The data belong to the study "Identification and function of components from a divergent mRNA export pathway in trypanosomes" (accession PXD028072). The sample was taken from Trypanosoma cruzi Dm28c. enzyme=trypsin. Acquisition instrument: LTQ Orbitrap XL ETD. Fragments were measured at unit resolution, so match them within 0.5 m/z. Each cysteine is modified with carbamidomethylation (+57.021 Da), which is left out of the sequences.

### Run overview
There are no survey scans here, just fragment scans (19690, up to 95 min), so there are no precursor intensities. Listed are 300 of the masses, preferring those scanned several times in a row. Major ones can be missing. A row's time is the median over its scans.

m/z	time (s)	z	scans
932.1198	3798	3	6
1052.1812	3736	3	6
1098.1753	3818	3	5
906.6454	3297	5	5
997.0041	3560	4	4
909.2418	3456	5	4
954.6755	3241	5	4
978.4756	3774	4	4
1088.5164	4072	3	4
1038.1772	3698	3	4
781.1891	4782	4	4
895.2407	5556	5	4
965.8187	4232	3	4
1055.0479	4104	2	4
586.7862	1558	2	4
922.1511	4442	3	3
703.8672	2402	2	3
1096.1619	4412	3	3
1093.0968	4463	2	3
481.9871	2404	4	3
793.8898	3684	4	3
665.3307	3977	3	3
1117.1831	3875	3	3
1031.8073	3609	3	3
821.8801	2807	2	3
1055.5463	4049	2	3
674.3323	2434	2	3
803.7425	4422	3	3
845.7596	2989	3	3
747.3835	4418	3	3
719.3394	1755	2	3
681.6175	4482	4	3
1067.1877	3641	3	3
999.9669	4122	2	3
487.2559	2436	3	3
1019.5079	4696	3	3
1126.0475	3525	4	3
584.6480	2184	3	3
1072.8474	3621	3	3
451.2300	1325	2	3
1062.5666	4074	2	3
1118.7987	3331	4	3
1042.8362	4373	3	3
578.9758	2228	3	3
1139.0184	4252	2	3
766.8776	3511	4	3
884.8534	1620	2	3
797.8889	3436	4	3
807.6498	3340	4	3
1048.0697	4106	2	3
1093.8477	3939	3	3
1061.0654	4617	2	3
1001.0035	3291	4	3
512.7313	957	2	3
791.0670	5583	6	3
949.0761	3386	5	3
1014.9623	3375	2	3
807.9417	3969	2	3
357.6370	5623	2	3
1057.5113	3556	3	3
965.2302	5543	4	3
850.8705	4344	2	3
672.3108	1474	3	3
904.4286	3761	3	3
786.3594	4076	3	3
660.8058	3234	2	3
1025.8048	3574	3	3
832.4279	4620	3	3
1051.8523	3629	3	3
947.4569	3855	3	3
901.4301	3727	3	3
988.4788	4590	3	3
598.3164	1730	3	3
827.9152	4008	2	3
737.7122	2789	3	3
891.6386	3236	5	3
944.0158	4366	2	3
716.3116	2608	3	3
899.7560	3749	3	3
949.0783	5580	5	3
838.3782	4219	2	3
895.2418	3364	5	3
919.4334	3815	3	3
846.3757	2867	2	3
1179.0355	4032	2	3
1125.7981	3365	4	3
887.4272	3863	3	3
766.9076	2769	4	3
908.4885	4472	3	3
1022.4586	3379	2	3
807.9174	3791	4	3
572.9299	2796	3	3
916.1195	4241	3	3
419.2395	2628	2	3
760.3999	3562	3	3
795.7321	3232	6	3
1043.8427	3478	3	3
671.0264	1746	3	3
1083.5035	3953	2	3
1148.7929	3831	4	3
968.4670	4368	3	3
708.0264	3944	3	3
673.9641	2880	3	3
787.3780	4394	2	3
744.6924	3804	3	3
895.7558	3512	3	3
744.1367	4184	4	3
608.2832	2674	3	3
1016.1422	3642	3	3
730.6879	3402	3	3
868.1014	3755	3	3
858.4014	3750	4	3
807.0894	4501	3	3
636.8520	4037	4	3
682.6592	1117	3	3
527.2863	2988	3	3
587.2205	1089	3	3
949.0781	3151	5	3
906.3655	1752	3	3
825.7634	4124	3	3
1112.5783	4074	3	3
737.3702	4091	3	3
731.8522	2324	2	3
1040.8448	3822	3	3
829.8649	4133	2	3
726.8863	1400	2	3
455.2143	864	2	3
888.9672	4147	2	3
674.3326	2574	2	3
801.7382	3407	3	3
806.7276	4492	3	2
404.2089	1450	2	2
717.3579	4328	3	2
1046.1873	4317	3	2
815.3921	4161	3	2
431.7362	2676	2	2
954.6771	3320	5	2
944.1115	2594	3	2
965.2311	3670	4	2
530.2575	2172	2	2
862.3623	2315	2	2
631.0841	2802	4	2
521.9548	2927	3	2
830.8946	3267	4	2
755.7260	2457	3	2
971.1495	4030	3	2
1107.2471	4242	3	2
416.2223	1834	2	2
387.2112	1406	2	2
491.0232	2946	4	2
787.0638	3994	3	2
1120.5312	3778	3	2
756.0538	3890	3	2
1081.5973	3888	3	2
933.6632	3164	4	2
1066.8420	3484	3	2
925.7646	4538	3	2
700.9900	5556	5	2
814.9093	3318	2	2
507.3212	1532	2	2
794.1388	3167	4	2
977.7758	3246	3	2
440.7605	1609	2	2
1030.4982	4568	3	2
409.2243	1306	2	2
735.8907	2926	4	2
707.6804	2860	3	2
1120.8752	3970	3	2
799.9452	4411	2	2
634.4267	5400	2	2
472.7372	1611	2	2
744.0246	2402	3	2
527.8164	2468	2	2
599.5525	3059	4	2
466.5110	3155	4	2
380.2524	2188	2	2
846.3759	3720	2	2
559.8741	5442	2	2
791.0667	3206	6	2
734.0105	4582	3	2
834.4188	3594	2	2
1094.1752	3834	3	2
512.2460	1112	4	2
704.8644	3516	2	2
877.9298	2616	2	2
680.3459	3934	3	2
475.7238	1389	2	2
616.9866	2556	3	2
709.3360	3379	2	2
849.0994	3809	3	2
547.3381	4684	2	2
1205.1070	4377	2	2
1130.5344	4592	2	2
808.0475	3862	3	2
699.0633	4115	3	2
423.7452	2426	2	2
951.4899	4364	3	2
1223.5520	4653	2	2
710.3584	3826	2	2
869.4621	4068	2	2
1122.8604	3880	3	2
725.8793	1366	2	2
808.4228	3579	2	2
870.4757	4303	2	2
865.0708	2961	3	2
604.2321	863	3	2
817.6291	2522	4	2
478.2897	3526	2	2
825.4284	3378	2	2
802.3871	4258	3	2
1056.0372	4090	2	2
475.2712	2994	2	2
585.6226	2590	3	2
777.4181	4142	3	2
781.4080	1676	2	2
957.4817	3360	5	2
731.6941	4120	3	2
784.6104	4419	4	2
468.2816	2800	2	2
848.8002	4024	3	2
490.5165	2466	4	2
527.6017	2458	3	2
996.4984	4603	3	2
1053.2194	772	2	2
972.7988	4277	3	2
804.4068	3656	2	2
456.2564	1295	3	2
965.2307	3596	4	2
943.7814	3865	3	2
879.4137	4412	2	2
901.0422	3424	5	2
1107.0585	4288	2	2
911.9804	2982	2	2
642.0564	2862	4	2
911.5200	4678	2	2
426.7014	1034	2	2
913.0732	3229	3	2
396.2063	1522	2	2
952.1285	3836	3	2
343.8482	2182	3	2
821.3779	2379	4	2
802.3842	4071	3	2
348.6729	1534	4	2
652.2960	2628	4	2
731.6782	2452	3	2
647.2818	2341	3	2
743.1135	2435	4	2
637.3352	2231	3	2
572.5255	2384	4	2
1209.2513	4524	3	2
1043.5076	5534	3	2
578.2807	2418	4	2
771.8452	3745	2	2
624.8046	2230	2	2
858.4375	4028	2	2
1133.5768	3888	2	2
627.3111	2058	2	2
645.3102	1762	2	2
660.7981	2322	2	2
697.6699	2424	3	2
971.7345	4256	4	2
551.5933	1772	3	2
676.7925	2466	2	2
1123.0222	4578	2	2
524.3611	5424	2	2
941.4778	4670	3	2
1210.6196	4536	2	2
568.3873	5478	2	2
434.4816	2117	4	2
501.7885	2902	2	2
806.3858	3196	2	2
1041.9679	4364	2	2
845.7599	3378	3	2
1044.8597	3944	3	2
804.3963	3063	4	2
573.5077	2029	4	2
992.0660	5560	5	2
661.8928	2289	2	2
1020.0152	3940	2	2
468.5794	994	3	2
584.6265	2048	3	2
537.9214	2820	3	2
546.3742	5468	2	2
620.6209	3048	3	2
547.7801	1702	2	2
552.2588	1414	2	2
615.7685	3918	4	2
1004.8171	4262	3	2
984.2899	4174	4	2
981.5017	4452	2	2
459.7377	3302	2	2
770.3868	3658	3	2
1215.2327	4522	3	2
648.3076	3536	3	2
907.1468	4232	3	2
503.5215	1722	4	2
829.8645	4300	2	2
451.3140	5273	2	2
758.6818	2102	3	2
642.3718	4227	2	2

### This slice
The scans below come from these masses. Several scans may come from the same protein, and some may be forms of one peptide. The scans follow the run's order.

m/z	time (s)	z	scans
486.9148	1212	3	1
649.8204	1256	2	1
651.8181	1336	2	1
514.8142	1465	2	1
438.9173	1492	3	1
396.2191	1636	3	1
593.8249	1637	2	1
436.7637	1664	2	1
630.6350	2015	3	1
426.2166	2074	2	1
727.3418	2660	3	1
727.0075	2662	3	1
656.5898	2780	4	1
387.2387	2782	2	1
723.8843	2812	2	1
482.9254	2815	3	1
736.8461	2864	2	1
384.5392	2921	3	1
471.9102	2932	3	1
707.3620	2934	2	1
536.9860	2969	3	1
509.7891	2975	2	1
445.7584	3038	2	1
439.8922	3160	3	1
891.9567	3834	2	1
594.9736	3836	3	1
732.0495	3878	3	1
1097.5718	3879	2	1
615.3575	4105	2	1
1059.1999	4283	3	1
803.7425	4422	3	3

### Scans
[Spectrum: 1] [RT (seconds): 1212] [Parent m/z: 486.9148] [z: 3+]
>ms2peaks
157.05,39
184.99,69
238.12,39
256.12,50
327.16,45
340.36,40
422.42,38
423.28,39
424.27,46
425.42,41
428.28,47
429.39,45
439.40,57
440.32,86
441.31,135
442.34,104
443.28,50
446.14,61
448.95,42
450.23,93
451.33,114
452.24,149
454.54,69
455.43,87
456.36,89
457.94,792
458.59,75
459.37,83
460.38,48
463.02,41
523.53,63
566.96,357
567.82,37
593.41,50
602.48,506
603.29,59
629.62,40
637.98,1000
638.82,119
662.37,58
Explained peaks:
184.99,b2
256.12,b3
327.16,b4
456.36,y4-H2O
566.96,y11++
602.48,y12++
637.98,y13++
662.37,y6
Leading candidate: SPAASNPTATSGNKR
Confidence in the match: fairly confident, 90%
Could also be: none
Protein: Uncharacterized protein (C3747_45g243, A0A2V2WXX6)

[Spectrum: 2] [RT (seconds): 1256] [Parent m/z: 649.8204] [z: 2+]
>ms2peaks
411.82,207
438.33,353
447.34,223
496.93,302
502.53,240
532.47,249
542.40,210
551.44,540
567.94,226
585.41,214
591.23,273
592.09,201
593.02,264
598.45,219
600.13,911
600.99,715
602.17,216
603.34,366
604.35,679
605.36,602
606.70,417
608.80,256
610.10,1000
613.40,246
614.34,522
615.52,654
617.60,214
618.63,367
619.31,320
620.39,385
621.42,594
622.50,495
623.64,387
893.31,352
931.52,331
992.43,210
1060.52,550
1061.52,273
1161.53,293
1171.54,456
Explained peaks:
542.40,b5
931.52,y10
992.43,b10-H2O
1060.52,y11
1061.52,y11 iso1
1161.53,y12
Leading candidate: HTESSNPSAVAAK
Confidence in the match: fairly confident, 90%
Could also be: none
Protein: MSP domain-containing protein (TCDM_13989, V5BI56)

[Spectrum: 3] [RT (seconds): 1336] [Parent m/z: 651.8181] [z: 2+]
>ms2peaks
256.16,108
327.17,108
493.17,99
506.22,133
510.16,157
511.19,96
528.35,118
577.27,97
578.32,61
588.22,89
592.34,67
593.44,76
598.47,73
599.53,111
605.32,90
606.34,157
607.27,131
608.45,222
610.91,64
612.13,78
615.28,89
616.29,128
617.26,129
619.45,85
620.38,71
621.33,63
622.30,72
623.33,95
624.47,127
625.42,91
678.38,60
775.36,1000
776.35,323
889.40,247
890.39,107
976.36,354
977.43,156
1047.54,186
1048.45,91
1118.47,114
Compared with scan 1, this peptide measures about 156.10 Da lighter. The peaks in common include that scan's b3 and b4. Shifted by that mass: that scan's y6 to 506.22 (y5 here).
Explained peaks:
256.16,b3
327.17,b4
506.22,y5
510.16,b6-H2O
528.35,b6
577.27,y6
608.45,y13++
678.38,y7
775.36,y8
776.35,y8 iso1
889.40,y9
890.39,y9 iso1
976.36,y10
977.43,y10 iso1
1047.54,y11
1048.45,y11 iso1
1118.47,y12
Leading candidate: SPAASNPTATSGNK
Confidence in the match: confident, 99%
Could also be: none
Protein: Uncharacterized protein (C3747_45g243, A0A2V2WXX6)

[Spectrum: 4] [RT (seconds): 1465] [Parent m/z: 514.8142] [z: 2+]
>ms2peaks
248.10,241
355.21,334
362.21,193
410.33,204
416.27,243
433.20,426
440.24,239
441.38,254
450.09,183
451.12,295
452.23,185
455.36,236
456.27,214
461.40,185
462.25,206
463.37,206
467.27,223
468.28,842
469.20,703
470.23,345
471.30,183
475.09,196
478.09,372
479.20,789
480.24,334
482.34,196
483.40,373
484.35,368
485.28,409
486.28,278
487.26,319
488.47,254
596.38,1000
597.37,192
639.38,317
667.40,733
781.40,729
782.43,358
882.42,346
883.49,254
Explained peaks:
248.10,y2
355.21,b3
362.21,y3
416.27,y4-NH3
433.20,y4
468.28,b4
596.38,b5
597.37,b5 iso1
667.40,b6
781.40,b7
782.43,b7 iso1
882.42,b8
Leading candidate: RVVLQANTK
Confidence in the match: confident, 99%
Could also be: none
Protein: Uncharacterized protein (C3747_45g243, A0A2V2WXX6)

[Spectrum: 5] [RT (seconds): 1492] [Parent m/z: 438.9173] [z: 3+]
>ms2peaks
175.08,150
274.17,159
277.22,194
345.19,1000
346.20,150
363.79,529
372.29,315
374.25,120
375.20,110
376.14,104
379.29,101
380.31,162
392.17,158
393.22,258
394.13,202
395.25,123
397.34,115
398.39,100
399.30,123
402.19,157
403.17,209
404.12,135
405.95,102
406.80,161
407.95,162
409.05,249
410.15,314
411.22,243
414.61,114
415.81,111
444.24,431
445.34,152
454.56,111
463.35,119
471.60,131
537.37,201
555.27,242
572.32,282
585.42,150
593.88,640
Explained peaks:
175.08,y1
274.17,y2
345.19,y3
372.29,b6++
444.24,y4
445.34,y4 iso1
537.37,y9++
572.32,y5
593.88,y10++
Leading candidate: KLKEEDQVAVR
Confidence in the match: confident, 99%
Could also be: none
Protein: Uncharacterized protein (C3747_45g243, A0A2V2WXX6)

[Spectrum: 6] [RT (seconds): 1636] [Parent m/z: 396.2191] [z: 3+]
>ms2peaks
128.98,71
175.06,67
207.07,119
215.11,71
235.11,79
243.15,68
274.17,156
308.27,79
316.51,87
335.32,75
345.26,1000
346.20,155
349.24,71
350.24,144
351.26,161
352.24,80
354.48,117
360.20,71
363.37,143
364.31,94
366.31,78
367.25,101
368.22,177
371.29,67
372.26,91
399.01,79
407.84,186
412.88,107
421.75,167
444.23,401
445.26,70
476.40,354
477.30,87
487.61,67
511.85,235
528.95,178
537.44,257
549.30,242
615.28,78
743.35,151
Relative to scan 5, the neutral mass is about 128.09 Da lighter. Recurring here: that scan's y1, y2, y3, y4 and y9++. Shifted by that mass, divided by the ion's charge: scan 5's b6++ to 308.27 (b5++ here).
Explained peaks:
175.06,y1
274.17,y2
308.27,b5++
335.32,y6-H2O++
345.26,y3
363.37,b6-H2O++
371.29,b3
372.26,b6++
412.88,b7-H2O++
421.75,b7++
444.23,y4
445.26,y4 iso1
537.44,y9++
615.28,b5
743.35,b6
Leading candidate: LKEEDQVAVR
Confidence in the match: confident, 99%
Could also be: none
Protein: Uncharacterized protein (C3747_45g243, A0A2V2WXX6)

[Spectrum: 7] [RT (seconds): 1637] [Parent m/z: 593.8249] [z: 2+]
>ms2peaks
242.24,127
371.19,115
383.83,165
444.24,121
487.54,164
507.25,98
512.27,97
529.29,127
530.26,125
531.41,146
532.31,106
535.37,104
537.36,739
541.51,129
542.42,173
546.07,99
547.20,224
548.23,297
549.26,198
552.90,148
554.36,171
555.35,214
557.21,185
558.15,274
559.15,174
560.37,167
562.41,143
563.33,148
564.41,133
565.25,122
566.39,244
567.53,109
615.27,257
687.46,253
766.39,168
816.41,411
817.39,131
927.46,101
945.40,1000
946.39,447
Same neutral mass as scan 6, at another charge and at about the same time. The peaks in common include that scan's b3, b5, y4 and y9++.
Explained peaks:
242.24,b2
371.19,b3
444.24,y4
537.36,y9++
555.35,y5-NH3
615.27,b5
687.46,y6
816.41,y7
817.39,y7 iso1
927.46,y8-H2O
945.40,y8
946.39,y8 iso1
Leading candidate: LKEEDQVAVR
Confidence in the match: confident, 99%
Could also be: none
Protein: Uncharacterized protein (C3747_45g243, A0A2V2WXX6)

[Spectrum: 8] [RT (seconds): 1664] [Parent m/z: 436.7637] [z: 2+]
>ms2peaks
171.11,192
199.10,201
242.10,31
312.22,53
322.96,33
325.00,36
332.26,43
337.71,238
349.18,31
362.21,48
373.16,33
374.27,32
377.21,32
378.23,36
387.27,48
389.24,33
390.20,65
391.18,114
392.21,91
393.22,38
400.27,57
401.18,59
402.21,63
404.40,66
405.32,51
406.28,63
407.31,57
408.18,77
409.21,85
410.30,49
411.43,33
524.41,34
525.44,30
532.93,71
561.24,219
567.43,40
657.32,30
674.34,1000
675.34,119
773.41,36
Relative to scan 4, the neutral mass is about 156.10 Da lighter. Shared peaks include that scan's y3. Shifted by that mass: that scan's b3 to 199.10 (b2 here), b4 to 312.22 (b3 here).
Explained peaks:
171.11,a2
199.10,b2
312.22,b3
337.71,y6++
362.21,y3
387.27,y7++
561.24,y5
657.32,y6-NH3
674.34,y6
675.34,y6 iso1
773.41,y7
Leading candidate: VVLQANTK
Confidence in the match: confident, 98%
Could also be: none
Protein: Uncharacterized protein (C3747_45g243, A0A2V2WXX6)

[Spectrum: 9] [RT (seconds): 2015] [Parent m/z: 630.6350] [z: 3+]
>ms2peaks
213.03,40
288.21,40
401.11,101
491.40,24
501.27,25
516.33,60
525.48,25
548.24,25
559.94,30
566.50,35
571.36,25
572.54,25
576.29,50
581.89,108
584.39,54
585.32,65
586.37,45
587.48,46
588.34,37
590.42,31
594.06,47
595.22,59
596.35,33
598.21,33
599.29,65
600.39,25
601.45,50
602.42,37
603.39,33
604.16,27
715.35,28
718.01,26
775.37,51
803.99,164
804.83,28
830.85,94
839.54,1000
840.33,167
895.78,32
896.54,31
Explained peaks:
576.29,y5
585.32,b6
715.35,y7-NH3
718.01,y13++
775.37,y14++
803.99,y15++
830.85,y16-NH3++ or y16-H2O++
839.54,y16++
Leading candidate: VLAGDEMKAENGVEENGK
Confidence in the match: fairly confident, 90%
Could also be: none
Protein: Uncharacterized protein (C3747_45g243, A0A2V2WXX6)

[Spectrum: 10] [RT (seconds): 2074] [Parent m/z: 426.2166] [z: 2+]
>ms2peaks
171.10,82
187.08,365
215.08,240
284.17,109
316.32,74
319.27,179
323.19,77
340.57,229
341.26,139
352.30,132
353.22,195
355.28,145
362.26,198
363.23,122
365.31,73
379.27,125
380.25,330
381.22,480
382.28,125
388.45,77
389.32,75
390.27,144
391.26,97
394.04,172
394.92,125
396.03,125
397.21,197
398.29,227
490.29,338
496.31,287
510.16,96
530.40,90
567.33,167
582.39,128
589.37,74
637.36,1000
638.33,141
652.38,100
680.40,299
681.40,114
Explained peaks:
187.08,a2
215.08,b2
319.27,y6++
362.26,y3 or b3
490.29,y5
637.36,y6
638.33,y6 iso1
Leading candidate: DVFGATNK
Confidence in the match: fairly confident, 85%
Could also be: none
Protein: Putative 3-hydroxy-3-methylglutaryl-CoA synthase (C3747_42g182, A0A2V2WYH2)

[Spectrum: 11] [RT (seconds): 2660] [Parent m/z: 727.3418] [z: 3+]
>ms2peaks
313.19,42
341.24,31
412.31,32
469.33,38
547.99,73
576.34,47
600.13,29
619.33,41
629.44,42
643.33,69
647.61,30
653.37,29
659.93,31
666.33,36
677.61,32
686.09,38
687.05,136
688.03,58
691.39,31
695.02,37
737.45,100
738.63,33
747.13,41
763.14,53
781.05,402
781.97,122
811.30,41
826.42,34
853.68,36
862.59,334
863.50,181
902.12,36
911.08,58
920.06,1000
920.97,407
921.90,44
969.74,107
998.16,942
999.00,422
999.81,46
Explained peaks:
576.34,y5
619.33,b6
643.33,y11++
687.05,y12++
737.45,y13++
781.05,y14++
826.42,y7
862.59,y15++
920.06,y16++
969.74,y17++
998.16,y18++
Leading candidate: AIGVDYSTSSDQEHLGCALR selected as M+1
Confidence in the match: confident, 99%
Could also be: none
Protein: Uncharacterized protein (C3747_45g243, A0A2V2WXX6)

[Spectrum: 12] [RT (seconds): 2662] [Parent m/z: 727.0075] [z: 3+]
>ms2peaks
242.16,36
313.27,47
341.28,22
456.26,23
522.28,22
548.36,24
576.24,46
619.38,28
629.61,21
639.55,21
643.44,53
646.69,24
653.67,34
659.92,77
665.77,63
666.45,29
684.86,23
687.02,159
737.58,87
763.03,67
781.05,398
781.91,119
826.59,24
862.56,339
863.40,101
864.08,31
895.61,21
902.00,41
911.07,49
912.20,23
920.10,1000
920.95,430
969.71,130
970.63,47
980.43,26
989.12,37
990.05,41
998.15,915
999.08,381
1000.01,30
Explained peaks:
242.16,b3
456.26,b5
576.24,y5
619.38,b6
643.44,y11++
687.02,y12++
737.58,y13++
781.05,y14++
826.59,y7
862.56,y15++
920.10,y16++
969.71,y17++
998.15,y18++
Leading candidate: AIGVDYSTSSDQEHLGCALR
Confidence in the match: confident, 99%
Could also be: none
Protein: Uncharacterized protein (C3747_45g243, A0A2V2WXX6)

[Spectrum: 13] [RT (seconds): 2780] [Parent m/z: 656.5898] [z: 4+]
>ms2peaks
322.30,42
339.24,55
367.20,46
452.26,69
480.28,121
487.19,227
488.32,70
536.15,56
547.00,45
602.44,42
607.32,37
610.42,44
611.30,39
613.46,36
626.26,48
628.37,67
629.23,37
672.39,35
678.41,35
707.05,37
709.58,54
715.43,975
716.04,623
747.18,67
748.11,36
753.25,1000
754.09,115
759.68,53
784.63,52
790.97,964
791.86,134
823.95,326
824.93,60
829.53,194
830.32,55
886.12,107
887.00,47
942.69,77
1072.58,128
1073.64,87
Explained peaks: nothing assigned
Leading candidate: unknown

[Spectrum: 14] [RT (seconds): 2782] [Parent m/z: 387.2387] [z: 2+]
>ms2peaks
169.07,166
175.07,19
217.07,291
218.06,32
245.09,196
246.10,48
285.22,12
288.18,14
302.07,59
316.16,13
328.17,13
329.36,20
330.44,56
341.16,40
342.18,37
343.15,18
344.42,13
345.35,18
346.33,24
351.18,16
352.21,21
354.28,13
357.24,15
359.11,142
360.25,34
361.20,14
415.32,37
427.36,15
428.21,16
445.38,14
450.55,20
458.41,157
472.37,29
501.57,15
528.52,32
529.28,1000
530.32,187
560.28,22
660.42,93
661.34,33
Explained peaks:
217.07,a2
245.09,b2
302.07,b3
341.16,y3-H2O
359.11,y3
360.25,y3 iso1
415.32,b4
472.37,y4
529.28,y5
530.32,y5 iso1
660.42,y6
661.34,y6 iso1
Leading candidate: IMGLLAR
Confidence in the match: confident, 99%
Could also be: none
Protein: Uncharacterized protein (C3747_45g243, A0A2V2WXX6)

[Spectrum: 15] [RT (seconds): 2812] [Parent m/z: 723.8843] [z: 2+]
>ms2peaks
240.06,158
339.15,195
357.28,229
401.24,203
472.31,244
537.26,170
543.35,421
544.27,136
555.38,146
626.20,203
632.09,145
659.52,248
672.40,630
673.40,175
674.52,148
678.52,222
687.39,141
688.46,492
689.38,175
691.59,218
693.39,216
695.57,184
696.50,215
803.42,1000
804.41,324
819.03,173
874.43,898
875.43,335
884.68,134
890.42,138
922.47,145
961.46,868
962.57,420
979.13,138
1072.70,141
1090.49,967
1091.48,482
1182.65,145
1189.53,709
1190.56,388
Explained peaks:
240.06,b2-H2O
339.15,b3-H2O
357.28,b3
401.24,y3
472.31,y4
543.35,y5
544.27,y5 iso1
555.38,b5-H2O
626.20,b6-H2O
659.52,y12++
672.40,y6
673.40,y6 iso1
803.42,y7
804.41,y7 iso1
874.43,y8
875.43,y8 iso1
961.46,y9
962.57,y9 iso1
1090.49,y10
1091.48,y10 iso1
1189.53,y11
1190.56,y11 iso1
Leading candidate: EKVESAMEAAILR
Confidence in the match: confident, 99%
Could also be: none
Protein: Uncharacterized protein (C3747_45g243, A0A2V2WXX6)

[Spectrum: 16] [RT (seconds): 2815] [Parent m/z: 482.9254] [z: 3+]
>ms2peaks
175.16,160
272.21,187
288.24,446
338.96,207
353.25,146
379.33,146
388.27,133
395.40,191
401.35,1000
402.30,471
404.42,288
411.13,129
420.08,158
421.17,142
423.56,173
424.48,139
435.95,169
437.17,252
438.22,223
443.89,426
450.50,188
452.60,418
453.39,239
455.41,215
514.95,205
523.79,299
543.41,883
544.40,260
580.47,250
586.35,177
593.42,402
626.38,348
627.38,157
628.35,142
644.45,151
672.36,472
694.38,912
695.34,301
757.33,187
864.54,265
Same neutral mass as scan 15, in a different charge state and at about the same time. Recurring here: scan 15's y3, y5 and y6.
Explained peaks:
175.16,y1
272.21,y5++
288.24,y2
379.33,b7-H2O++
388.27,b7++
401.35,y3
443.89,b8-H2O++
452.60,b8++
455.41,y4-NH3
514.95,b10-H2O++
523.79,b10++
543.41,y5
544.40,y5 iso1
580.47,b11++
644.45,b6
672.36,y6
Leading candidate: EKVESAMEAAILR
Confidence in the match: confident, 99%
Could also be: none
Protein: Uncharacterized protein (C3747_45g243, A0A2V2WXX6)

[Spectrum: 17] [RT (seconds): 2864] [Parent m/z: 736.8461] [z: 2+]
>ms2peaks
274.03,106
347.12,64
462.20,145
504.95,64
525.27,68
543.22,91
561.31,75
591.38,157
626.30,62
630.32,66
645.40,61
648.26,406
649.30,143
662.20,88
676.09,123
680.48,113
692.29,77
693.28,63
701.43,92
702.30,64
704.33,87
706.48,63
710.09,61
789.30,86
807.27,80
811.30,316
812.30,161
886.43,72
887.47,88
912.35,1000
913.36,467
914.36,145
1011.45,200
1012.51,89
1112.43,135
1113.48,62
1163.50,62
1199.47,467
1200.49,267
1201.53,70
Explained peaks:
274.03,b2
347.12,y3
462.20,y4 or b4
543.22,b5-H2O
561.31,b5
591.38,y10-H2O++
630.32,y5-H2O
648.26,y5
649.30,y5 iso1
662.20,b6
680.48,y11++
807.27,b7-H2O
811.30,y6
812.30,y6 iso1
912.35,y7
913.36,y7 iso1
1011.45,y8
1012.51,y8 iso1
1112.43,y9
1113.48,y9 iso1
1199.47,y10
1200.49,y10 iso1
Leading candidate: LCSTVTYWDATR
Confidence in the match: confident, 99%
Could also be: none
Protein: Uncharacterized protein (C3747_45g243, A0A2V2WXX6)

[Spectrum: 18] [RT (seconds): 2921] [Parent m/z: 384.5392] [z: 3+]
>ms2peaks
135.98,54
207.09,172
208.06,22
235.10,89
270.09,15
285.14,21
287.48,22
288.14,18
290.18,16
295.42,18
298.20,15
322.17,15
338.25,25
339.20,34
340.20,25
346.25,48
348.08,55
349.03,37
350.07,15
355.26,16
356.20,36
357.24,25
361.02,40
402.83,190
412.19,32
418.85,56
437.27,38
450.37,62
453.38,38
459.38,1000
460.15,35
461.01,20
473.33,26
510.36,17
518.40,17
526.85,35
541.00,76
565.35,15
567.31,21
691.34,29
Explained peaks:
135.98,immonium Y
207.09,a2
235.10,b2
348.08,b3
402.83,y6++
459.38,y7++
541.00,y8++
Leading candidate: AYILTFHMR
Confidence in the match: confident, 99%
Could also be: none
Protein: Uncharacterized protein (C3747_45g243, A0A2V2WXX6)

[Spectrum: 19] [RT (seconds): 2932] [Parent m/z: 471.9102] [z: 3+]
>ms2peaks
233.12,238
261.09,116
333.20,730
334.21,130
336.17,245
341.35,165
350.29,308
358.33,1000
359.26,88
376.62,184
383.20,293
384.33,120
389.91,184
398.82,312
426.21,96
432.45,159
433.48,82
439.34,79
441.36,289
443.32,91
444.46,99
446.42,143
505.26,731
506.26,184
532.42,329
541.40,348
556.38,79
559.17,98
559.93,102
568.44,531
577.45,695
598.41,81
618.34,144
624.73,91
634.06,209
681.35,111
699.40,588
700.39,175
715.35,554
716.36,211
Explained peaks:
233.12,a2
261.09,b2
333.20,y2
341.35,b6-H2O++
350.29,b6++
358.33,y6++
389.91,b7-H2O++
398.82,b7++
444.46,y8++
446.42,b8-H2O++
505.26,y4
506.26,y4 iso1
532.42,b10-H2O++
541.40,b10++
577.45,y10++
598.41,b5
618.34,y5
634.06,y11++
681.35,b6-H2O
699.40,b6
700.39,b6 iso1
715.35,y6
716.36,y6 iso1
Leading candidate: FLEHATPLGDWK
Confidence in the match: confident, 99%
Could also be: none
Protein: Uncharacterized protein (C3747_45g243, A0A2V2WXX6)

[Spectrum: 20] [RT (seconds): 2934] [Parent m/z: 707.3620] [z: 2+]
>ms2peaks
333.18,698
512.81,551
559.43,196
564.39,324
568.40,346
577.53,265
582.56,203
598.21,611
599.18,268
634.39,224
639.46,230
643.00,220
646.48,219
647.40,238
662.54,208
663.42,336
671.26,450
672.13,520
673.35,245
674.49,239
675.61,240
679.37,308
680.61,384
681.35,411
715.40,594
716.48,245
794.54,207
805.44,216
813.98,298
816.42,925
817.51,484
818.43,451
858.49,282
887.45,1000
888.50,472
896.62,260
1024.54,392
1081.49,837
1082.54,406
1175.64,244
Same neutral mass as scan 19, at another charge and at about the same time. Shared peaks include scan 19's b5, y2, y6 and y10++.
Explained peaks:
333.18,y2
512.81,y9++
577.53,y10++
598.21,b5
599.18,b5 iso1
681.35,b6-H2O
715.40,y6
716.48,y6 iso1
816.42,y7
817.51,y7 iso1
887.45,y8
888.50,y8 iso1
1024.54,y9
1081.49,b10
1082.54,b10 iso1
Leading candidate: FLEHATPLGDWK
Confidence in the match: confident, 99%
Could also be: none
Protein: Uncharacterized protein (C3747_45g243, A0A2V2WXX6)

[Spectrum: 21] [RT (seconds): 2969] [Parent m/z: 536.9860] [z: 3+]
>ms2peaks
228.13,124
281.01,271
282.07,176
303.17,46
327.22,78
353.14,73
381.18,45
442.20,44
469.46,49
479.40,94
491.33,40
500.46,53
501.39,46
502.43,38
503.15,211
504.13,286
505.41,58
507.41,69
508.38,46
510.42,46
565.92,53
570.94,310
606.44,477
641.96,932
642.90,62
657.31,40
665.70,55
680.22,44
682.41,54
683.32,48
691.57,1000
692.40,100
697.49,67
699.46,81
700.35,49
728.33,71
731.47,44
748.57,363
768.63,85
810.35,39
Explained peaks:
228.13,b2
469.46,b5
503.15,y4
504.13,b10++
570.94,y10++
606.44,y11++
641.96,y12++
691.57,y13++
699.46,y6
748.57,y14++
Leading candidate: INVAAALEKPVNLTR
Confidence in the match: confident, 99%
Could also be: none
Protein: Putative 3-hydroxy-3-methylglutaryl-CoA synthase (C3747_42g182, A0A2V2WYH2)

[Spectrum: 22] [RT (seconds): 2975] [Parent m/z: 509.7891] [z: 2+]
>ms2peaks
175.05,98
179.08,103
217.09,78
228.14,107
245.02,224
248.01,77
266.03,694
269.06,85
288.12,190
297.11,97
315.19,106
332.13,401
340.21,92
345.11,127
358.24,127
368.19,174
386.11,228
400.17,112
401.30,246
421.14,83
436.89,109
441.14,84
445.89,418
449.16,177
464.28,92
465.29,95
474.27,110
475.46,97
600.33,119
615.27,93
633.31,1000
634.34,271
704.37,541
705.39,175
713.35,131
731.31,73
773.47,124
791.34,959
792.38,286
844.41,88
Explained peaks:
175.05,y1
228.14,b3
288.12,y2
297.11,b4-H2O
315.19,b4
368.19,b5-H2O
386.11,b5
401.30,y3
445.89,y8++
474.27,y9++
600.33,b7-H2O
615.27,y5-H2O
633.31,y5
634.34,y5 iso1
704.37,y6
705.39,y6 iso1
713.35,b8-H2O
731.31,b8
791.34,y7
792.38,y7 iso1
844.41,b9
Leading candidate: AGVSAMTLLR
Confidence in the match: confident, 99%
Could also be: none
Protein: Uncharacterized protein (C3747_45g243, A0A2V2WXX6)

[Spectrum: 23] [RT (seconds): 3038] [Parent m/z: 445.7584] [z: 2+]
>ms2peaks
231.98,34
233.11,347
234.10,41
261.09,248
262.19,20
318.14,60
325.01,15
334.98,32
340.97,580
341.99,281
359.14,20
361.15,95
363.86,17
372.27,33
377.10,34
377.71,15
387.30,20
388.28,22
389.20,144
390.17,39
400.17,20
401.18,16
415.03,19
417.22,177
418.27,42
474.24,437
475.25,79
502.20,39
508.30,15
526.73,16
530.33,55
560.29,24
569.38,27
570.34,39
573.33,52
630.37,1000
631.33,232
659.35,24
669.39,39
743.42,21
Explained peaks:
231.98,y2
233.11,a2
261.09,b2
318.14,b3
361.15,y3
372.27,y7++
389.20,a4
417.22,b4
418.27,b4 iso1
474.24,y4
475.25,y4 iso1
530.33,b5
573.33,y5
630.37,y6
631.33,y6 iso1
659.35,b6
743.42,y7
Leading candidate: FLGVLEGR
Confidence in the match: confident, 99%
Could also be: none
Protein: Mitochondrial RNA-binding protein 2 (TCDM_14392, V5AY48)

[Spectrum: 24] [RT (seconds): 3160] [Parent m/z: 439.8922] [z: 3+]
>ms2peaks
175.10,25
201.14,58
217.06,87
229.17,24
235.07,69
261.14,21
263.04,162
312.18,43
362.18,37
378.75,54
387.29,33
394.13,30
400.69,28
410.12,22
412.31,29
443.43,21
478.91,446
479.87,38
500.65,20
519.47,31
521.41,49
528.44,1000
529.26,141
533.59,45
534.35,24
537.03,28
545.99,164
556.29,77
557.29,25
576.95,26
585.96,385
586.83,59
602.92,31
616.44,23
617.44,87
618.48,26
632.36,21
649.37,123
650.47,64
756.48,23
Explained peaks:
175.10,y1
217.06,b4++
235.07,a2
263.04,b2
312.18,y2
362.18,b3
378.75,y6++
443.43,y7++
478.91,y8++
528.44,y9++
556.29,y4
557.29,y4 iso1
585.96,y10++
649.37,b6
650.47,b6 iso1
756.48,y6
Leading candidate: FDVAESLMLHR
Confidence in the match: confident, 99%
Could also be: none
Protein: Mitochondrial RNA-binding protein 2 (TCDM_14392, V5AY48)

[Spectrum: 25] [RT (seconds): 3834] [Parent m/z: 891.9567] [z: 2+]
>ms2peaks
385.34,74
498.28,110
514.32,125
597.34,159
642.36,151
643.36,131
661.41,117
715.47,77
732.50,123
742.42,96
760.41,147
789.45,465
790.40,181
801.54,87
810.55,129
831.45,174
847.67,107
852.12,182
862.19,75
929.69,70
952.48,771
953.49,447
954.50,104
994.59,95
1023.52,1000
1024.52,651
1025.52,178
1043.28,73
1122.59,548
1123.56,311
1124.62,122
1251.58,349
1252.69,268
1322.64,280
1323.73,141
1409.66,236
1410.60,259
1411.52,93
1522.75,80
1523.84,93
Explained peaks:
385.34,y3
514.32,y4
642.36,y5
661.41,b6
742.42,b7-H2O
760.41,b7
789.45,y6
790.40,y6 iso1
801.54,y14-H2O++
810.55,y14++
831.45,b8
952.48,y7
953.49,y7 iso1
994.59,b9
1023.52,y8
1024.52,y8 iso1
1122.59,y9
1123.56,y9 iso1
1251.58,y10
1252.69,y10 iso1
1322.64,y11
1323.73,y11 iso1
1409.66,y12
1410.60,y12 iso1
1522.75,y13
1523.84,y13 iso1
Leading candidate: YPLSAEVAYFQELPR
Confidence in the match: confident, 99%
Could also be: none
Protein: Uncharacterized protein (C3747_45g243, A0A2V2WXX6)

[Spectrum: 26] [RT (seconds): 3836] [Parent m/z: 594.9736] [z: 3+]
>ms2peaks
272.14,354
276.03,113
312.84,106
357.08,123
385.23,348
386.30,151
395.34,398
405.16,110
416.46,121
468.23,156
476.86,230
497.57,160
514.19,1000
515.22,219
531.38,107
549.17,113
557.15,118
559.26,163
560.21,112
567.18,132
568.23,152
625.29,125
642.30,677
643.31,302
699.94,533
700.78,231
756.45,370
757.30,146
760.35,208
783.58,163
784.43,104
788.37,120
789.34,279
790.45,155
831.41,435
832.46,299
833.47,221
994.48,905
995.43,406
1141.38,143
The same neutral mass as scan 25, in a different charge state and at about the same time. The peaks in common include scan 25's b7, b8, b9, y3, y4, y5 and y6.
Explained peaks:
272.14,y2
385.23,y3
395.34,y6++
416.46,b8++
468.23,y7-NH3++ or y7-H2O++
476.86,y7++
514.19,y4
515.22,y4 iso1
625.29,y5-NH3
642.30,y5
643.31,y5 iso1
699.94,b12++
756.45,b13++
760.35,b7
789.34,y6
790.45,y6 iso1
831.41,b8
832.46,b8 iso1
994.48,b9
995.43,b9 iso1
Leading candidate: YPLSAEVAYFQELPR
Confidence in the match: confident, 99%
Could also be: none
Protein: Uncharacterized protein (C3747_45g243, A0A2V2WXX6)

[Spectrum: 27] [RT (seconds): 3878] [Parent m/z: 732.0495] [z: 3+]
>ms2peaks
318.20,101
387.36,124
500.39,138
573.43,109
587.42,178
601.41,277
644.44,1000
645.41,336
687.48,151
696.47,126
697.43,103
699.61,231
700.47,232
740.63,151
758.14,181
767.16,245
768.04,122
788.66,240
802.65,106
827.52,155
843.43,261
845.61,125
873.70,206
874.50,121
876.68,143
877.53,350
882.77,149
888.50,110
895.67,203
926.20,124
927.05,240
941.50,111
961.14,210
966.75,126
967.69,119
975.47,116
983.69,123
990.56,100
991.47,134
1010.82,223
Explained peaks:
318.20,b3
387.36,y3
500.39,y4
573.43,b12-H2O++ or a6
587.42,y5
601.41,b6
644.44,y6
645.41,y6 iso1
740.63,b15++
802.65,y8
882.77,y18++
888.50,b9
895.67,b19-H2O++
961.14,b20++
975.47,b10
1010.82,b21++
Leading candidate: IGFLGLGTESSTDNSAGSIIVR
Confidence in the match: fairly confident, 90%
Could also be: none
Protein: Putative 3-hydroxy-3-methylglutaryl-CoA synthase (C3747_42g182, A0A2V2WYH2)

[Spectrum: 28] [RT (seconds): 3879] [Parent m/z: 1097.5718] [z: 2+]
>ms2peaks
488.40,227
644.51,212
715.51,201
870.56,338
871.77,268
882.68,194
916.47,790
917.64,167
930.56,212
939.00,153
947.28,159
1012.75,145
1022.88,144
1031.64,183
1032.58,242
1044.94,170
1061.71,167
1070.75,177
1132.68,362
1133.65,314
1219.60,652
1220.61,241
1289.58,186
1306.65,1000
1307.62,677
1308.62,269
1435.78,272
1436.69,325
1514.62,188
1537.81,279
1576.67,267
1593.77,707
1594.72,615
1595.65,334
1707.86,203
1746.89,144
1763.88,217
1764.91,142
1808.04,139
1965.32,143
Explained peaks:
488.40,b5
644.51,y6
715.51,y7
870.56,b9-H2O
882.68,y18++
916.47,y9
917.64,y9 iso1
939.00,y19++
1012.75,y20++
1031.64,y10
1132.68,y11
1133.65,y11 iso1
1219.60,y12
1220.61,y12 iso1
1289.58,y13-NH3
1306.65,y13
1307.62,y13 iso1
1435.78,y14
1593.77,y16
1594.72,y16 iso1
1746.89,y18-NH3
1763.88,y18
1764.91,y18 iso1
1808.04,b19
Leading candidate: IGFLGLGTESSTDNSAGSIIVR
Confidence in the match: confident, 99%
Could also be: none
Protein: Putative 3-hydroxy-3-methylglutaryl-CoA synthase (C3747_42g182, A0A2V2WYH2)

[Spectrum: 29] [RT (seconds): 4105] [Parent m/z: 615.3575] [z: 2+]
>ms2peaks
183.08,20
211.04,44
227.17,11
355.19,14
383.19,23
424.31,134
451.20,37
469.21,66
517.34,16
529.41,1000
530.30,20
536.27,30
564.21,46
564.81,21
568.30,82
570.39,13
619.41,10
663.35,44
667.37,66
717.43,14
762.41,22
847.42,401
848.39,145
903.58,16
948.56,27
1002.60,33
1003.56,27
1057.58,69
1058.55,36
Explained peaks:
424.31,y7++
529.41,y9++
564.81,y10++
847.42,y7
848.39,y7 iso1
1057.58,y9
1058.55,y9 iso1
Leading candidate: TAPLPMAFLLR
Confidence in the match: fairly confident, 90%
Could also be: none
Protein: Uncharacterized protein (C3747_45g243, A0A2V2WXX6)

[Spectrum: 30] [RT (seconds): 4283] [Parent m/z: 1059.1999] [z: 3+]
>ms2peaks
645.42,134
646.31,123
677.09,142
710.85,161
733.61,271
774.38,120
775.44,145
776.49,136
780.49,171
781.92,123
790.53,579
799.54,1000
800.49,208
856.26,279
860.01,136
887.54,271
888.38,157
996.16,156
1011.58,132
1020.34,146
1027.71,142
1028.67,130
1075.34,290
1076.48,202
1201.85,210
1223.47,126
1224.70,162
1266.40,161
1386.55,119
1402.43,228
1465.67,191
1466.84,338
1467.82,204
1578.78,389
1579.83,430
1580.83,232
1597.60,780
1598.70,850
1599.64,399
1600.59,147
Explained peaks:
677.09,b13++
733.61,b14++
774.38,y7
799.54,y14++
856.26,y15++
1075.34,y10
1076.48,y10 iso1
1201.85,b22++
1266.40,b23++
1402.43,b26++
1465.67,b14
1466.84,b27++
1578.78,b15
1579.83,b15 iso1
1597.60,y14
1598.70,y14 iso1
Leading candidate: AKVEPAAVQTELDIIPDYFGMIESGQEPK
Confidence in the match: fairly confident, 90%
Could also be: none
Protein: Putative 3-hydroxy-3-methylglutaryl-CoA synthase (C3747_42g182, A0A2V2WYH2)

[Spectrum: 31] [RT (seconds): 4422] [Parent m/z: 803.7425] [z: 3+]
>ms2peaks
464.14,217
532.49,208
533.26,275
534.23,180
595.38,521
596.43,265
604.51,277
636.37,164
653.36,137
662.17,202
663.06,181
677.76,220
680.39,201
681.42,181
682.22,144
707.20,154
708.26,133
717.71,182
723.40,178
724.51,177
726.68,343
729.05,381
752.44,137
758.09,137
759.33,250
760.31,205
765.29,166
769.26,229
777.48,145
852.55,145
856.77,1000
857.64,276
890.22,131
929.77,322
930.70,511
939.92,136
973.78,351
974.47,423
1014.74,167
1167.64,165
Explained peaks: nothing assigned
Leading candidate: no reliable match

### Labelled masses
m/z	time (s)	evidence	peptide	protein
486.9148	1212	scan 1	SPAASNPTATSGNKR	Uncharacterized protein (A0A2V2WXX6)
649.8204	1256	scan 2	HTESSNPSAVAAK	MSP domain-containing protein (V5BI56)
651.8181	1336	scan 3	SPAASNPTATSGNK	Uncharacterized protein (A0A2V2WXX6)
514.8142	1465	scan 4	RVVLQANTK	Uncharacterized protein (A0A2V2WXX6)
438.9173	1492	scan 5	KLKEEDQVAVR	Uncharacterized protein (A0A2V2WXX6)
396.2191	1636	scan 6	LKEEDQVAVR	Uncharacterized protein (A0A2V2WXX6)
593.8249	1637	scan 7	LKEEDQVAVR	Uncharacterized protein (A0A2V2WXX6)
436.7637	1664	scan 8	VVLQANTK	Uncharacterized protein (A0A2V2WXX6)
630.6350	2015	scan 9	VLAGDEMKAENGVEENGK	Uncharacterized protein (A0A2V2WXX6)
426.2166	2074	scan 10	DVFGATNK	Putative 3-hydroxy-3-methylglutaryl-CoA synthase (A0A2V2WYH2)
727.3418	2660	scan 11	AIGVDYSTSSDQEHLGCALR selected as M+1	Uncharacterized protein (A0A2V2WXX6)
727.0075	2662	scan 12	AIGVDYSTSSDQEHLGCALR	Uncharacterized protein (A0A2V2WXX6)
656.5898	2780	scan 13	unlabelled	-
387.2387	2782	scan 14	IMGLLAR	Uncharacterized protein (A0A2V2WXX6)
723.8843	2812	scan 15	EKVESAMEAAILR	Uncharacterized protein (A0A2V2WXX6)
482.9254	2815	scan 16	EKVESAMEAAILR	Uncharacterized protein (A0A2V2WXX6)
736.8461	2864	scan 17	LCSTVTYWDATR	Uncharacterized protein (A0A2V2WXX6)
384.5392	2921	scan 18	AYILTFHMR	Uncharacterized protein (A0A2V2WXX6)
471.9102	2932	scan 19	FLEHATPLGDWK	Uncharacterized protein (A0A2V2WXX6)
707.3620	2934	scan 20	FLEHATPLGDWK	Uncharacterized protein (A0A2V2WXX6)
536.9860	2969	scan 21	INVAAALEKPVNLTR	Putative 3-hydroxy-3-methylglutaryl-CoA synthase (A0A2V2WYH2)
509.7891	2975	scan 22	AGVSAMTLLR	Uncharacterized protein (A0A2V2WXX6)
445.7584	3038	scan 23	FLGVLEGR	Mitochondrial RNA-binding protein 2 (V5AY48)
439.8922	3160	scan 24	FDVAESLMLHR	Mitochondrial RNA-binding protein 2 (V5AY48)
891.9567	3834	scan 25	YPLSAEVAYFQELPR	Uncharacterized protein (A0A2V2WXX6)
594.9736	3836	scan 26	YPLSAEVAYFQELPR	Uncharacterized protein (A0A2V2WXX6)
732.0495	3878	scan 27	IGFLGLGTESSTDNSAGSIIVR	Putative 3-hydroxy-3-methylglutaryl-CoA synthase (A0A2V2WYH2)
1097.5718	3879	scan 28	IGFLGLGTESSTDNSAGSIIVR	Putative 3-hydroxy-3-methylglutaryl-CoA synthase (A0A2V2WYH2)
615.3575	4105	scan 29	TAPLPMAFLLR	Uncharacterized protein (A0A2V2WXX6)
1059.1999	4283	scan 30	AKVEPAAVQTELDIIPDYFGMIESGQEPK	Putative 3-hydroxy-3-methylglutaryl-CoA synthase (A0A2V2WYH2)
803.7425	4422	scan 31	unlabelled	-

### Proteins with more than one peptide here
- Scans 1, 3, 4, 5, 6, 7, 8, 9, 11, 12, 14, 15, 16, 17, 18, 19, 20, 22, 25, 26 and 29: 16 peptides of Uncharacterized protein (C3747_45g243, A0A2V2WXX6). These scans cover residues 660-694, 738-748, 794-805, 821-835, 847-857, 899-908, 944-956, 985-1002, 1086-1094, 1185-1205 and 1207-1213 of its 1344 residues.
- Scans 10, 21, 27, 28 and 30: 4 peptides of Putative 3-hydroxy-3-methylglutaryl-CoA synthase (C3747_42g182, A0A2V2WYH2). These scans cover residues 78-99, 311-347 and 436-450 of its 499 residues.
- Scans 23 and 24: 2 peptides of Mitochondrial RNA-binding protein 2 (TCDM_14392, V5AY48). These scans cover residues 135-142 and 198-208 of its 225 residues.